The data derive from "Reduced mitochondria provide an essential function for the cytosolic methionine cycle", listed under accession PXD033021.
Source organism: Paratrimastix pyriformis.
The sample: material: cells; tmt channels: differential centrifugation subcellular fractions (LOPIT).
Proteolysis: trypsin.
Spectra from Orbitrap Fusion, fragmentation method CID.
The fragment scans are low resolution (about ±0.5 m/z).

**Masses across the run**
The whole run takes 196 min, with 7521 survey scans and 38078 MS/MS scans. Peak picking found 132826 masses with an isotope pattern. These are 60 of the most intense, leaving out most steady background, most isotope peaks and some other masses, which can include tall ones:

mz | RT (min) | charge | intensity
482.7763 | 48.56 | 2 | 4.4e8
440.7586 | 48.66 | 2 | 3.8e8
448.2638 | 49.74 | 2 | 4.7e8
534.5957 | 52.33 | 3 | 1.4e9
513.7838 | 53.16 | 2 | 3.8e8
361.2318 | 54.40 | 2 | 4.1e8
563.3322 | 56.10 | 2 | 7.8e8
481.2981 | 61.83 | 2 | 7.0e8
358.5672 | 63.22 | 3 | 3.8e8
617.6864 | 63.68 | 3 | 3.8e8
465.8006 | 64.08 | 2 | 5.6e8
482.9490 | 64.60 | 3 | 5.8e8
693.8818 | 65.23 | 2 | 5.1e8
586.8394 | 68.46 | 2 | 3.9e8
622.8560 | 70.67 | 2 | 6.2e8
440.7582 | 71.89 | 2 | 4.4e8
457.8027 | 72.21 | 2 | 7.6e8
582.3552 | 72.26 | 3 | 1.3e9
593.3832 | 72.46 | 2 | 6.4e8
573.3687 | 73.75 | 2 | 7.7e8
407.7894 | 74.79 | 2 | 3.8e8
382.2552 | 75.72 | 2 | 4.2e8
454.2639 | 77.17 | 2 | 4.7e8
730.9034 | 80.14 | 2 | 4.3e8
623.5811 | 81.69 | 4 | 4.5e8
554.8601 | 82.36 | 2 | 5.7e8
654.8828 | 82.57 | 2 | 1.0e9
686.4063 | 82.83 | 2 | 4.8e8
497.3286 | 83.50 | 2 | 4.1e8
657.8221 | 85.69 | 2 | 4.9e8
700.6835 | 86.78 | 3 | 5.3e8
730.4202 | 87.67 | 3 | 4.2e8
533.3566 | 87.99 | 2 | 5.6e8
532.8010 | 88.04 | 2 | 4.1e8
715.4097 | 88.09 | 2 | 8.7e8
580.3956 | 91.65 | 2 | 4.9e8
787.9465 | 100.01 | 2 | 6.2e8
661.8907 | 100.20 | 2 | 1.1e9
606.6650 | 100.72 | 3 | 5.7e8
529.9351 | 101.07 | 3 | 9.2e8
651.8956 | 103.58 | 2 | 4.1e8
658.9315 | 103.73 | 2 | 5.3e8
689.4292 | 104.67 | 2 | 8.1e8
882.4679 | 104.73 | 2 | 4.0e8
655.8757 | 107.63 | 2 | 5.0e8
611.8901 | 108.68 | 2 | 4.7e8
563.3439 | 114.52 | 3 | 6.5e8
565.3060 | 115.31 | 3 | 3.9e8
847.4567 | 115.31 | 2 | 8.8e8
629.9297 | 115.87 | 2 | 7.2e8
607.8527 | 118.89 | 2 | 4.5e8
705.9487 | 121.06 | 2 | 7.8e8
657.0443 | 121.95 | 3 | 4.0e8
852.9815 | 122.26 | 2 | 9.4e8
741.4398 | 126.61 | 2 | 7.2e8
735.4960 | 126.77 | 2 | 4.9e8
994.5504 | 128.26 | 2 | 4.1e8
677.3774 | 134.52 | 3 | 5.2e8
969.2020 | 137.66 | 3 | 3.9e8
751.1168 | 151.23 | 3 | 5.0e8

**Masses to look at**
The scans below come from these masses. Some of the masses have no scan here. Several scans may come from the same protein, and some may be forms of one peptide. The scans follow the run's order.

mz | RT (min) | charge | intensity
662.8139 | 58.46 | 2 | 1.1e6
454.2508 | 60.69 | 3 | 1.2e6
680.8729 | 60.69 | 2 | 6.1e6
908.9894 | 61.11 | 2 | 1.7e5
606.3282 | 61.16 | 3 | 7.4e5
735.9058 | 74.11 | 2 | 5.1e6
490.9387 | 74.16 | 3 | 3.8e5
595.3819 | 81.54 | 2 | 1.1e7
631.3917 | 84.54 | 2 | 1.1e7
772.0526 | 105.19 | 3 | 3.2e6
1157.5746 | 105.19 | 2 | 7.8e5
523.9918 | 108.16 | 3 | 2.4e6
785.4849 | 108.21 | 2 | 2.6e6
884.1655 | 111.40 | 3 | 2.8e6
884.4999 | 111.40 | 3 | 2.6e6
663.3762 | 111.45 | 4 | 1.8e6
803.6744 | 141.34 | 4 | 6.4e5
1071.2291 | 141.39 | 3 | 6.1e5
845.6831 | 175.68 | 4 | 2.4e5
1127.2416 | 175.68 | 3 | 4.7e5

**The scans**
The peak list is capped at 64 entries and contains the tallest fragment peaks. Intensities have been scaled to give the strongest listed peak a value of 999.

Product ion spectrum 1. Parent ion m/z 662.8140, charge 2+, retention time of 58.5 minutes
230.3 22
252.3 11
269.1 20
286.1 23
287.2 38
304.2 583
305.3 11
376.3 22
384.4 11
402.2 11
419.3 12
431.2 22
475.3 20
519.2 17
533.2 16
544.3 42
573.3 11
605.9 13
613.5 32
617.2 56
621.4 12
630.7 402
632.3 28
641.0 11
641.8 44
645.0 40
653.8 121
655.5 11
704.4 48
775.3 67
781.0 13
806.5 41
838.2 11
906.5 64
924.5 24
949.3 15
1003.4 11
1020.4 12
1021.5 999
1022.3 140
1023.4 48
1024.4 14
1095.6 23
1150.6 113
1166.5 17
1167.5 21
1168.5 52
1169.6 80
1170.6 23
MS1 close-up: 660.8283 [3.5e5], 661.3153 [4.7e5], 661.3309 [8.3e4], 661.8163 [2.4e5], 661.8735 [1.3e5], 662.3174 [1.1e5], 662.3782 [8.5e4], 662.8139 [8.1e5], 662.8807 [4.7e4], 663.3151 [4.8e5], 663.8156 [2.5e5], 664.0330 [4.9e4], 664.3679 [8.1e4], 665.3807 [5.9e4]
Peak labels: 286.1 -> y2-H2O, 304.2 -> y2, 431.2 -> b3, 544.3 -> b4, 653.8 -> parent-H2O 2+, 704.4 -> b5, 775.3 -> b6, 906.5 -> b7, 1003.4 -> b8-H2O, 1021.5 -> b8, 1150.6 -> b9
Ranking:
1) [TMT6plex]-GGSLC[Carbamidomethyl]AMDER: confident, 99%

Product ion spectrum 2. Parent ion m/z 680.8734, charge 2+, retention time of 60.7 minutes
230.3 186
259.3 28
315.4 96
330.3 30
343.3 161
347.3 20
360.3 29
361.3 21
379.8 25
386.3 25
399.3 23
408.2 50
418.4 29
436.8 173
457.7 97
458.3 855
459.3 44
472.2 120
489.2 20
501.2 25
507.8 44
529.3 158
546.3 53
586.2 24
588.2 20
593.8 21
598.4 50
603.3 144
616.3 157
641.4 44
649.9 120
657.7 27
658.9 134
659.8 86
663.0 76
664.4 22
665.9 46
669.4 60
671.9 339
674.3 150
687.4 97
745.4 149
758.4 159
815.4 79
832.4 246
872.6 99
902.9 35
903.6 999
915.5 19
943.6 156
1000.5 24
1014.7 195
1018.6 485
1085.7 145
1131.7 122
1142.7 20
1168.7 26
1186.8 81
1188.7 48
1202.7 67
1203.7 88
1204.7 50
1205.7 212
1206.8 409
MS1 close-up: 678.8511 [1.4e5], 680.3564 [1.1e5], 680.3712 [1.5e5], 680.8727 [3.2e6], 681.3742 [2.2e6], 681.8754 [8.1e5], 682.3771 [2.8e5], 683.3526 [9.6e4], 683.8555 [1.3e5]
Peak labels: 315.4 -> a1, 330.3 -> y3-NH3, 343.3 -> b1, 347.3 -> y3, 418.4 -> y4, 458.3 -> b2, 459.3 -> b2 iso1, 472.2 -> y5-NH3, 489.2 -> y5, 529.3 -> b3, 546.3 -> y6, 598.4 -> b4-H2O, 603.3 -> y7, 616.3 -> b4, 669.4 -> b5-H2O, 671.9 -> parent-H2O 2+, 674.3 -> y8, 687.4 -> b5, 745.4 -> y9, 758.4 -> b6, 832.4 -> y10, 872.6 -> b8, 903.6 -> y11, 915.5 -> a9, 943.6 -> b9, 1000.5 -> y12-H2O, 1014.7 -> b10, 1018.6 -> y12, 1085.7 -> b11, 1168.7 -> b12-H2O, 1186.8 -> b12
Ranking:
1) [TMT6plex]-LDASAAGGAAATR: confident, 99%

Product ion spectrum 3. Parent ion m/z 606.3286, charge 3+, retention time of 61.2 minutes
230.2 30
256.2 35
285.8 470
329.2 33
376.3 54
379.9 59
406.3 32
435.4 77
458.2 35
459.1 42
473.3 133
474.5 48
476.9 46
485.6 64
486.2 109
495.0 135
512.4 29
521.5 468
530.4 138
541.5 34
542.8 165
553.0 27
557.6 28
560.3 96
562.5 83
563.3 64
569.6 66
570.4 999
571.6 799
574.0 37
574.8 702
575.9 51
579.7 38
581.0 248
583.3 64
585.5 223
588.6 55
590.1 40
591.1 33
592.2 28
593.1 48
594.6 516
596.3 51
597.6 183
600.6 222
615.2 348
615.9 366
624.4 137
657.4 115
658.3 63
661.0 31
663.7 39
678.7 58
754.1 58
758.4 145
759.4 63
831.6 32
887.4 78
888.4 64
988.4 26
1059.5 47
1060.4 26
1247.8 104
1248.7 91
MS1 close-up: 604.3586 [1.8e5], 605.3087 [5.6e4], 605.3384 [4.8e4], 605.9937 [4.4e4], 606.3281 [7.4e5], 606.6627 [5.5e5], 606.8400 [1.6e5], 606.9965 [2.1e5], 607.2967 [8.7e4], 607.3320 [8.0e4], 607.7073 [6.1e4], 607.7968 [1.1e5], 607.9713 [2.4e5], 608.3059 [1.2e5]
Peak labels: 285.8 -> y3 2+, 376.3 -> y1, 459.1 -> b3, 473.3 -> y2, 474.5 -> y2 iso1, 495.0 -> b8 2+, 521.5 -> b9-H2O 2+ or y8-H2O 2+, 530.4 -> y8 2+ or b9 2+, 560.3 -> b4, 570.4 -> y3, 581.0 -> y9 2+ or b10 2+, 600.6 -> parent-H2O 3+, 615.2 -> b11-H2O 2+, 624.4 -> b11 2+, 657.4 -> b5 or y4, 758.4 -> b6, 759.4 -> b6 iso1, 887.4 -> b7, 988.4 -> b8, 1247.8 -> b11, 1248.7 -> b11 iso1
Ranking:
1) [TMT6plex]-GGDTPTETATSPPK[TMT6plex]: confident, 99%

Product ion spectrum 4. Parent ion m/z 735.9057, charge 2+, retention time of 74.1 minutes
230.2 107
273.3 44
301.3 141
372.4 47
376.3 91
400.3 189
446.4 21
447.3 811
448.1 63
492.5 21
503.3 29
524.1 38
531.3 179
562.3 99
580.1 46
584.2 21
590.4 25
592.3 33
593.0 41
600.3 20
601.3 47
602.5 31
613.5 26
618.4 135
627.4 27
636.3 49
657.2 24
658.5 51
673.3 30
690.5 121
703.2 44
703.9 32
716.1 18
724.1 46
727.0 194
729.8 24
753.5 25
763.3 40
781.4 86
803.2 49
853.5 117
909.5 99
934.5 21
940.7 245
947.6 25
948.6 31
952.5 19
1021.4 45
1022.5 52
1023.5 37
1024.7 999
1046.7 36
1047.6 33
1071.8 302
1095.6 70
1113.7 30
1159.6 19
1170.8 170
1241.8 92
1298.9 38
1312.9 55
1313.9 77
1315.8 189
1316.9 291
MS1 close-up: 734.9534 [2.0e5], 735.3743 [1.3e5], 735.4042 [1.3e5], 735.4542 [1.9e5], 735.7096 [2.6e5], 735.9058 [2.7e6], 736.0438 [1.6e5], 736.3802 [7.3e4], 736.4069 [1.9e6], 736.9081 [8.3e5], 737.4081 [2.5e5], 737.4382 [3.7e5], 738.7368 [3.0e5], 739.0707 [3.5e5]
Peak labels: 273.3 -> a1, 301.3 -> b1, 372.4 -> a2, 376.3 -> y1, 400.3 -> b2, 447.3 -> y2, 448.1 -> y2 iso1, 503.3 -> a3, 531.3 -> b3, 562.3 -> y3, 590.4 -> a4, 600.3 -> b4-H2O, 618.4 -> b4, 690.5 -> y4, 727.0 -> parent-H2O 2+, 753.5 -> a5, 763.3 -> b5-H2O, 781.4 -> b5, 853.5 -> y5, 909.5 -> b6, 940.7 -> y6, 1024.7 -> b7, 1071.8 -> y7, 1095.6 -> b8, 1170.8 -> y8
Ranking:
1) [TMT6plex]-AVMSYQDAK[TMT6plex]: confident, 99%

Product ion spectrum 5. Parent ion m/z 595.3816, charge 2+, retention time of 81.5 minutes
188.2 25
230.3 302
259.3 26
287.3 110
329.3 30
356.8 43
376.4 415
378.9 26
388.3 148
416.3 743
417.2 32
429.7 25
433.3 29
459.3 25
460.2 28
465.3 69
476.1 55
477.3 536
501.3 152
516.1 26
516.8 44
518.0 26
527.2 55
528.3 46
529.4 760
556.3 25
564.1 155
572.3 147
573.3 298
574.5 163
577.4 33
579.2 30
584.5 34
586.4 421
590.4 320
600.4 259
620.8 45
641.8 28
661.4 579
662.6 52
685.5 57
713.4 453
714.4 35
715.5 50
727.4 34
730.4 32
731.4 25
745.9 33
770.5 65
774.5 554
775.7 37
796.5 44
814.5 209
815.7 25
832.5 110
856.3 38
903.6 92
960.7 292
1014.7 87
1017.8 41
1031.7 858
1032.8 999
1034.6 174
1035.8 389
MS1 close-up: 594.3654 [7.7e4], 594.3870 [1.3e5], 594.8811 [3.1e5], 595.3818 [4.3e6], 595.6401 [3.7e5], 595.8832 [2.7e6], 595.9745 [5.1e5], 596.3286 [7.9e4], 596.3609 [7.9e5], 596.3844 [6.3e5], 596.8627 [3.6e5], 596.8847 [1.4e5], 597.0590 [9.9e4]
Peak labels: 259.3 -> a1, 287.3 -> b1, 376.4 -> y1, 388.3 -> a2, 416.3 -> b2, 417.2 -> b2 iso1, 459.3 -> y2-H2O, 460.2 -> y2-NH3, 477.3 -> y2, 501.3 -> a3, 529.4 -> b3, 572.3 -> a4 or y3-H2O, 573.3 -> y3-NH3, 586.4 -> parent-H2O 2+, 590.4 -> y3, 600.4 -> b4, 661.4 -> y4, 662.6 -> y4 iso1, 685.5 -> a5, 713.4 -> b5, 714.4 -> b5 iso1, 774.5 -> y5, 775.7 -> y5 iso1, 796.5 -> b6-H2O, 814.5 -> b6, 903.6 -> y6
Ranking:
1) [TMT6plex]-GELALTK[TMT6plex]: fairly confident, 95%

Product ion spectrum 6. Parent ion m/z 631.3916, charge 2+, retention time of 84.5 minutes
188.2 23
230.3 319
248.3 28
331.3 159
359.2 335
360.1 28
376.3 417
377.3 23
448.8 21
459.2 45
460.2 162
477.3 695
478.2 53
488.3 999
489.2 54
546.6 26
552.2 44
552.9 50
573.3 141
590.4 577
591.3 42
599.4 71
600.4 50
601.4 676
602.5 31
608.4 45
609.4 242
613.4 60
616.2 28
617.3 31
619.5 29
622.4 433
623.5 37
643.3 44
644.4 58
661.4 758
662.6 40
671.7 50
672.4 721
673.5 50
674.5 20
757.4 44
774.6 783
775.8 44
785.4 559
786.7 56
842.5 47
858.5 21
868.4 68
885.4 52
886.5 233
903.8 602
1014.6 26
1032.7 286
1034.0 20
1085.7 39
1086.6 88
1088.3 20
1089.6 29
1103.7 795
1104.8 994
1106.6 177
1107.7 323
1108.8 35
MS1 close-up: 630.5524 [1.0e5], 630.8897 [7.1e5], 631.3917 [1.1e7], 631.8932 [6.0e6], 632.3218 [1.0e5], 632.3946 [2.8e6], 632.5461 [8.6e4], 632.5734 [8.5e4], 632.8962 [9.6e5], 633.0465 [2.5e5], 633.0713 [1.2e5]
Peak labels: 331.3 -> a1, 359.2 -> b1, 360.1 -> b1 iso1, 376.3 -> y1, 377.3 -> y1 iso1, 460.2 -> a2, 477.3 -> y2, 478.2 -> y2 iso1, 488.3 -> b2, 489.2 -> b2 iso1, 573.3 -> a3, 590.4 -> y3, 591.3 -> y3 iso1, 601.4 -> b3, 602.5 -> b3 iso1, 622.4 -> parent-H2O 2+, 661.4 -> y4, 662.6 -> y4 iso1, 672.4 -> b4, 673.5 -> b4 iso1, 774.6 -> y5, 785.4 -> b5, 868.4 -> b6-H2O, 886.5 -> b6
Ranking:
1) [TMT6plex]-EELALTK[TMT6plex]: confident, 99%

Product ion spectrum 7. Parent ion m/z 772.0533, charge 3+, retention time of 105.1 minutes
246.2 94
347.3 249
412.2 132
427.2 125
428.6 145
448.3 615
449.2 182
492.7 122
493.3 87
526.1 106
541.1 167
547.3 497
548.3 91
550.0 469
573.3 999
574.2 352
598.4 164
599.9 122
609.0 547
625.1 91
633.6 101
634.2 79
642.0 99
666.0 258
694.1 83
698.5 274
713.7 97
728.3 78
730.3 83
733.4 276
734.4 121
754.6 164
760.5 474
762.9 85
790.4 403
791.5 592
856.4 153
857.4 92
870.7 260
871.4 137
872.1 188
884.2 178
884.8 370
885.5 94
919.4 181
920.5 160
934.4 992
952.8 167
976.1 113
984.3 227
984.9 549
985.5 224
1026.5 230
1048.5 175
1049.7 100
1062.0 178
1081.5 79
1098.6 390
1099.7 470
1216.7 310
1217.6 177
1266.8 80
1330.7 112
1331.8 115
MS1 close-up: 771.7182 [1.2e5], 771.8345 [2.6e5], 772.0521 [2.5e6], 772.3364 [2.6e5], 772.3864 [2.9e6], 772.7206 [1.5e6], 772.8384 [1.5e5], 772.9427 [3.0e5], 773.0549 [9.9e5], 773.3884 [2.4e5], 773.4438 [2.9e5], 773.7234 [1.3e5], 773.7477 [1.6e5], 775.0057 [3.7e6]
Peak labels: 246.2 -> y2, 347.3 -> y3, 427.2 -> b3-H2O, 448.3 -> y4, 449.2 -> y4 iso1, 547.3 -> y5, 548.3 -> y5 iso1, 550.0 -> b8 2+, 573.3 -> b4, 574.2 -> b4 iso1, 598.4 -> b9 2+, 599.9 -> y11-H2O 2+, 609.0 -> y11 2+, 625.1 -> b10-H2O 2+, 634.2 -> b10 2+, 666.0 -> y12 2+, 698.5 -> b11 2+, 730.3 -> y13 2+, 733.4 -> y6, 734.4 -> y6 iso1, 762.9 -> b12 2+, 790.4 -> y7, 791.5 -> b13 2+, 856.4 -> b6, 857.4 -> b6 iso1, 871.4 -> y15 2+, 884.8 -> b14 2+, 919.4 -> y8, 934.4 -> b15 2+, 984.9 -> b16 2+, 1048.5 -> y9, 1049.7 -> y9 iso1, 1081.5 -> b8-NH3, 1098.6 -> b8, 1216.7 -> y11, 1217.6 -> y11 iso1, 1266.8 -> b10, 1330.7 -> y12, 1331.8 -> y12 iso1
Ranking:
1) [TMT6plex]-GGTQPWQNPAEEGWVTTAR: confident, 99%

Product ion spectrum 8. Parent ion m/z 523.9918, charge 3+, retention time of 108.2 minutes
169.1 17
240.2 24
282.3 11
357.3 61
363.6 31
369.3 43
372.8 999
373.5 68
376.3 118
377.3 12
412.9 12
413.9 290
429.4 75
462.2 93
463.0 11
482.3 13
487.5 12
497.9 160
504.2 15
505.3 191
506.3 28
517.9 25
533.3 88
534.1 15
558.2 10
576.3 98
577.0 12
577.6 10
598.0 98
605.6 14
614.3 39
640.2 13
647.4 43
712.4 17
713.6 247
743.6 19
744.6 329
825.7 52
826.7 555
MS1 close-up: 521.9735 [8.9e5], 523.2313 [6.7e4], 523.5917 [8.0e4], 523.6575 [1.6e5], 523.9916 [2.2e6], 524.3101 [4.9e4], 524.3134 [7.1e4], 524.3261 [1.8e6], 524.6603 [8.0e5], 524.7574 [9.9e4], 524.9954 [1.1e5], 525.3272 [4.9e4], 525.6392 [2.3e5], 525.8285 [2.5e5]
Peak labels: 357.3 -> b5 2+, 363.6 -> y5-H2O 2+, 372.8 -> y5 2+, 376.3 -> y1, 377.3 -> y1 iso1, 413.9 -> b6 2+, 429.4 -> y6 2+, 462.2 -> b7 2+, 497.9 -> b8 2+, 505.3 -> y2, 506.3 -> y2 iso1, 533.3 -> b9 2+, 576.3 -> y3, 598.0 -> b10 2+, 614.3 -> b4, 647.4 -> y4, 713.6 -> b5, 744.6 -> y5, 826.7 -> b6
Ranking:
1) [TMT6plex]-ELAAVLPAAEK[TMT6plex]: confident, 99%

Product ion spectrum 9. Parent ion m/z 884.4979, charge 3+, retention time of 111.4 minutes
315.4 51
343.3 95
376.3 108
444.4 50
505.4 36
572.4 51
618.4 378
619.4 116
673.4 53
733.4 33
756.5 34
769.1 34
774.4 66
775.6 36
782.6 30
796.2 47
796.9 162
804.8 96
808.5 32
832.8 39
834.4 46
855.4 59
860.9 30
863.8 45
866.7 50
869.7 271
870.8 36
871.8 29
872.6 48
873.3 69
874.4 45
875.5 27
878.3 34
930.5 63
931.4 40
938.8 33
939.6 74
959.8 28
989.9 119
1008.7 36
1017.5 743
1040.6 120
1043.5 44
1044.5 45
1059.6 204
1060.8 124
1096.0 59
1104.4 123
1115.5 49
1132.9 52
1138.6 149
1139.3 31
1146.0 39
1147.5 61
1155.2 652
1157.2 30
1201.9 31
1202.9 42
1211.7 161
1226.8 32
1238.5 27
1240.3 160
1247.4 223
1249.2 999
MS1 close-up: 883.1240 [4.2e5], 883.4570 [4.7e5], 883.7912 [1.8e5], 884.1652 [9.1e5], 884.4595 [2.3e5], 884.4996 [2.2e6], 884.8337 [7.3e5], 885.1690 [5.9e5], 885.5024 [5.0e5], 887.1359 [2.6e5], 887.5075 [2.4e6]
Peak labels: 343.3 -> b1, 376.3 -> y1, 444.4 -> b2, 505.4 -> y2, 572.4 -> b3, 618.4 -> y3, 619.4 -> y3 iso1, 673.4 -> b4, 733.4 -> y4, 774.4 -> b5, 796.9 -> b13 2+, 804.8 -> y12 2+, 834.4 -> y5, 855.4 -> b6-H2O, 939.6 -> y15 2+, 989.9 -> y16 2+, 1017.5 -> b17 2+, 1040.6 -> y17 2+, 1104.4 -> y18 2+, 1138.6 -> b19 2+, 1155.2 -> y19 2+
Ranking:
1) [TMT6plex]-ITQTTVGIASSFRPQ[Deamidated]TDLEK[TMT6plex]: tentative, 55%

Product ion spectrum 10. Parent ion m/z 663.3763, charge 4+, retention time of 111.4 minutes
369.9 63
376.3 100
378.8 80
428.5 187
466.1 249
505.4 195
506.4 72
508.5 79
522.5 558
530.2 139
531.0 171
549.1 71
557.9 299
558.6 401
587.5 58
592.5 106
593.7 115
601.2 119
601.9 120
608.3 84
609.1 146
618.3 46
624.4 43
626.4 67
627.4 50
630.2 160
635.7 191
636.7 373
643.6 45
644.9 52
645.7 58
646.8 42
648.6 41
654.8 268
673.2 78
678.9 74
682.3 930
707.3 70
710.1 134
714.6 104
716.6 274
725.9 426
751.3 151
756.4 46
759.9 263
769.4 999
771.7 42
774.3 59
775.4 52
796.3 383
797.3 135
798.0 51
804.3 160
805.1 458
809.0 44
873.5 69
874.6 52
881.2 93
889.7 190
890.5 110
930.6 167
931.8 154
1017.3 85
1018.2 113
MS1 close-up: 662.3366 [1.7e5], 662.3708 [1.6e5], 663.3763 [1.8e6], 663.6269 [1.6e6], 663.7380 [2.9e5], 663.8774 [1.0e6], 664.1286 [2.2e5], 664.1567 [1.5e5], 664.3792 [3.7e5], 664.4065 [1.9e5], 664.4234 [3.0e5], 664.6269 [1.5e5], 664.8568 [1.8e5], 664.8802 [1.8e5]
Peak labels: 376.3 -> y1, 505.4 -> y2, 506.4 -> y2 iso1, 522.5 -> b8 2+, 592.5 -> b10-H2O 2+, 593.7 -> y14 3+, 601.2 -> b10 2+ or y3-NH3, 618.3 -> y3, 644.9 -> b11 2+, 725.9 -> y10 2+, 756.4 -> b5-H2O, 796.3 -> b13 2+, 804.3 -> y12 2+, 873.5 -> b6, 889.7 -> y14 2+, 930.6 -> b7, 1017.3 -> b17 2+
Ranking:
1) [TMT6plex]-ITQTTVGIASSFRPQTDLEK[TMT6plex]: confident, 99%

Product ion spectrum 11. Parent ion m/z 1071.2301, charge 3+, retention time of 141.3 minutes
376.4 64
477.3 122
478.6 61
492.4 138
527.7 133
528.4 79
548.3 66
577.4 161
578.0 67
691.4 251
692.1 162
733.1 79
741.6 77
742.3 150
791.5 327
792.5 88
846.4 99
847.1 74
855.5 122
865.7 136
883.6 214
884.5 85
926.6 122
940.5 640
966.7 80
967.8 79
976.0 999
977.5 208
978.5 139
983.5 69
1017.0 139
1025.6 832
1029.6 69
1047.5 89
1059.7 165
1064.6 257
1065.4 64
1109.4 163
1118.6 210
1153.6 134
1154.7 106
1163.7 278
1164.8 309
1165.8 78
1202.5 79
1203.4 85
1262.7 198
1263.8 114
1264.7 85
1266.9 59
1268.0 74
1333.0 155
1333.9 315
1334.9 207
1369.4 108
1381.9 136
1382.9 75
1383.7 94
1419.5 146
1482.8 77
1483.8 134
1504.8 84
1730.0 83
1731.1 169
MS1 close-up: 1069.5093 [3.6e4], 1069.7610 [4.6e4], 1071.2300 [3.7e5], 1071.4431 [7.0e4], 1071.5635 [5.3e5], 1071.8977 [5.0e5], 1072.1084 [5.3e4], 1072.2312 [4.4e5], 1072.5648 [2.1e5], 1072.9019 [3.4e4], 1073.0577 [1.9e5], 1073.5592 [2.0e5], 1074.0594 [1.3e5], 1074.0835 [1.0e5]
Peak labels: 376.4 -> y1, 477.3 -> y2, 492.4 -> b7 2+, 527.7 -> b8 2+, 548.3 -> y3, 577.4 -> b9 2+, 691.4 -> b11 2+, 791.5 -> y5, 792.5 -> y5 iso1, 846.4 -> b6, 865.7 -> y14 2+, 883.6 -> b15 2+, 966.7 -> b17-H2O 2+, 977.5 -> y6, 978.5 -> y6 iso1, 983.5 -> b7, 1047.5 -> y7-NH3, 1064.6 -> y7, 1065.4 -> y7 iso1, 1118.6 -> b20 2+, 1153.6 -> b9, 1154.7 -> b9 iso1, 1163.7 -> y8, 1262.7 -> y9, 1263.8 -> y9 iso1, 1333.0 -> b23 2+, 1333.9 -> y10, 1334.9 -> y10 iso1, 1369.4 -> y23-H2O 2+, 1482.8 -> b12, 1730.0 -> y14
Ranking:
1) [TMT6plex]-AVGEMEHAVLDTPEGLAVVSWNEATK[TMT6plex]: confident, 99%

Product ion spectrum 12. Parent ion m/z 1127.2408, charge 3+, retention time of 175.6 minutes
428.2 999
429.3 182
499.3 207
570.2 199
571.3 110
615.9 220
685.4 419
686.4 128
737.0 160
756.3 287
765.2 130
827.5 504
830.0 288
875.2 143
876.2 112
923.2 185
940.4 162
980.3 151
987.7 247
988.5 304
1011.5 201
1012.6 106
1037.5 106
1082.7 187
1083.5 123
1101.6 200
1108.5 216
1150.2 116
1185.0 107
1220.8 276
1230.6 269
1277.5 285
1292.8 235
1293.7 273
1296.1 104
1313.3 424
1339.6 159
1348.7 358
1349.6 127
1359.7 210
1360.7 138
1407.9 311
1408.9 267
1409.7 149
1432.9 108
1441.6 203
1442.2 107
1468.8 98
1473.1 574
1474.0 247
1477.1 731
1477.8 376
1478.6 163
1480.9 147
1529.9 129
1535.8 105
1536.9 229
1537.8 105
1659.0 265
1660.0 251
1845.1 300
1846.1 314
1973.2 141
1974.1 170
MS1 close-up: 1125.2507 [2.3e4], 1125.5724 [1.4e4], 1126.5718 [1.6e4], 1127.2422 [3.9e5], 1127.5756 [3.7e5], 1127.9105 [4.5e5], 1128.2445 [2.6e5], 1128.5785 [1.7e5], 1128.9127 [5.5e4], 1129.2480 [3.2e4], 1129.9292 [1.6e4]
Peak labels: 428.2 -> y4, 429.3 -> y4 iso1, 499.3 -> y5, 570.2 -> y6 or b3-H2O, 685.4 -> y7, 686.4 -> y7 iso1, 756.3 -> y8, 827.5 -> y9, 923.2 -> b15 2+, 940.4 -> y10, 988.5 -> b7, 1011.5 -> y11 or y22 2+, 1082.7 -> y12, 1101.6 -> b8, 1185.0 -> b21 2+, 1220.8 -> b22 2+, 1230.6 -> b9, 1277.5 -> b23 2+, 1292.8 -> y14, 1359.7 -> b10, 1360.7 -> b10 iso1, 1407.9 -> y15, 1408.9 -> y15 iso1, 1441.6 -> b27 2+, 1473.1 -> b11, 1474.0 -> b11 iso1, 1477.1 -> b28 2+, 1529.9 -> b12, 1535.8 -> y17, 1659.0 -> b13, 1660.0 -> b13 iso1, 1845.1 -> b15, 1846.1 -> b15 iso1
Ranking:
1) [TMT6plex]-QTEASELLEELGEGEGADPLAALAADAAPVGR: confident, 99%

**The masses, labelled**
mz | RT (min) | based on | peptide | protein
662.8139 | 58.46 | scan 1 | [TMT6plex]-GGSLC[Carbamidomethyl]AMDER | N(6)-L-threonylcarbamoyladenine synthase (A0ABQ8UVU7)
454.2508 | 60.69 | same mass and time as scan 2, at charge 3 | [TMT6plex]-LDASAAGGAAATR | Small-subunit processome (A0ABQ8UCZ9)
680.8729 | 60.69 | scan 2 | [TMT6plex]-LDASAAGGAAATR | Small-subunit processome (A0ABQ8UCZ9)
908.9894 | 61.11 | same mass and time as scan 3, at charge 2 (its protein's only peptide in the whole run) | [TMT6plex]-GGDTPTETATSPPK[TMT6plex] | UNC93-like protein MFSD11 (A0ABQ8UHV2) (rests on one peptide)
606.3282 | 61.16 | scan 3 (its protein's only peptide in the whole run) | [TMT6plex]-GGDTPTETATSPPK[TMT6plex] | UNC93-like protein MFSD11 (A0ABQ8UHV2) (rests on one peptide)
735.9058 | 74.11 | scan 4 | [TMT6plex]-AVMSYQDAK[TMT6plex] | Small-subunit processome (A0ABQ8UCZ9)
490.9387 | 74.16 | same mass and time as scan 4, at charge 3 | [TMT6plex]-AVMSYQDAK[TMT6plex] | Small-subunit processome (A0ABQ8UCZ9)
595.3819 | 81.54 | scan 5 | [TMT6plex]-GELALTK[TMT6plex] | E3 ubiquitin-protein ligase HECTD1 (A0ABQ8UFU3)
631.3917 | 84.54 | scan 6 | [TMT6plex]-EELALTK[TMT6plex] | E3 ubiquitin-protein ligase HECTD1 (A0ABQ8UFU3)
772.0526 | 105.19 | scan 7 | [TMT6plex]-GGTQPWQNPAEEGWVTTAR | E3 ubiquitin-protein ligase HECTD1 (A0ABQ8UFU3)
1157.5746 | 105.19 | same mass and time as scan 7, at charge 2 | [TMT6plex]-GGTQPWQNPAEEGWVTTAR | E3 ubiquitin-protein ligase HECTD1 (A0ABQ8UFU3)
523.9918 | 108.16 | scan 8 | [TMT6plex]-ELAAVLPAAEK[TMT6plex] | Small-subunit processome (A0ABQ8UCZ9)
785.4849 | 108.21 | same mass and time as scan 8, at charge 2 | [TMT6plex]-ELAAVLPAAEK[TMT6plex] | Small-subunit processome (A0ABQ8UCZ9)
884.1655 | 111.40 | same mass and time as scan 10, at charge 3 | [TMT6plex]-ITQTTVGIASSFRPQTDLEK[TMT6plex] | Small-subunit processome (A0ABQ8UCZ9)
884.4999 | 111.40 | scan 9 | [TMT6plex]-ITQTTVGIASSFRPQ[Deamidated]TDLEK[TMT6plex] (uncertain) | Small-subunit processome (A0ABQ8UCZ9), if the peptide is right
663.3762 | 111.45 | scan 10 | [TMT6plex]-ITQTTVGIASSFRPQTDLEK[TMT6plex] | Small-subunit processome (A0ABQ8UCZ9)
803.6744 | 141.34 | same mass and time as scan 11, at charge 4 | [TMT6plex]-AVGEMEHAVLDTPEGLAVVSWNEATK[TMT6plex] | E3 ubiquitin-protein ligase HECTD1 (A0ABQ8UFU3)
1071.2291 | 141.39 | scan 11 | [TMT6plex]-AVGEMEHAVLDTPEGLAVVSWNEATK[TMT6plex] | E3 ubiquitin-protein ligase HECTD1 (A0ABQ8UFU3)
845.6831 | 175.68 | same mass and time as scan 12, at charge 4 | [TMT6plex]-QTEASELLEELGEGEGADPLAALAADAAPVGR | Small-subunit processome (A0ABQ8UCZ9)
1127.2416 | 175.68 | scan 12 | [TMT6plex]-QTEASELLEELGEGEGADPLAALAADAAPVGR | Small-subunit processome (A0ABQ8UCZ9)

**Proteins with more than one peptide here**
- Scans 2, 4, 8, 10 and 12: 5 peptides of Small-subunit processome (PAPYR_8964, A0ABQ8UCZ9). These scans cover residues 86-116, 154-162, 277-289 and 321-352 of its 742 residues. Scan 9 may belong here too.
- Scans 5, 6, 7 and 11: 4 peptides of E3 ubiquitin-protein ligase HECTD1 (PAPYR_7289, A0ABQ8UFU3). These scans cover residues 342-348, 356-362, 403-428 and 536-554 of its 698 residues.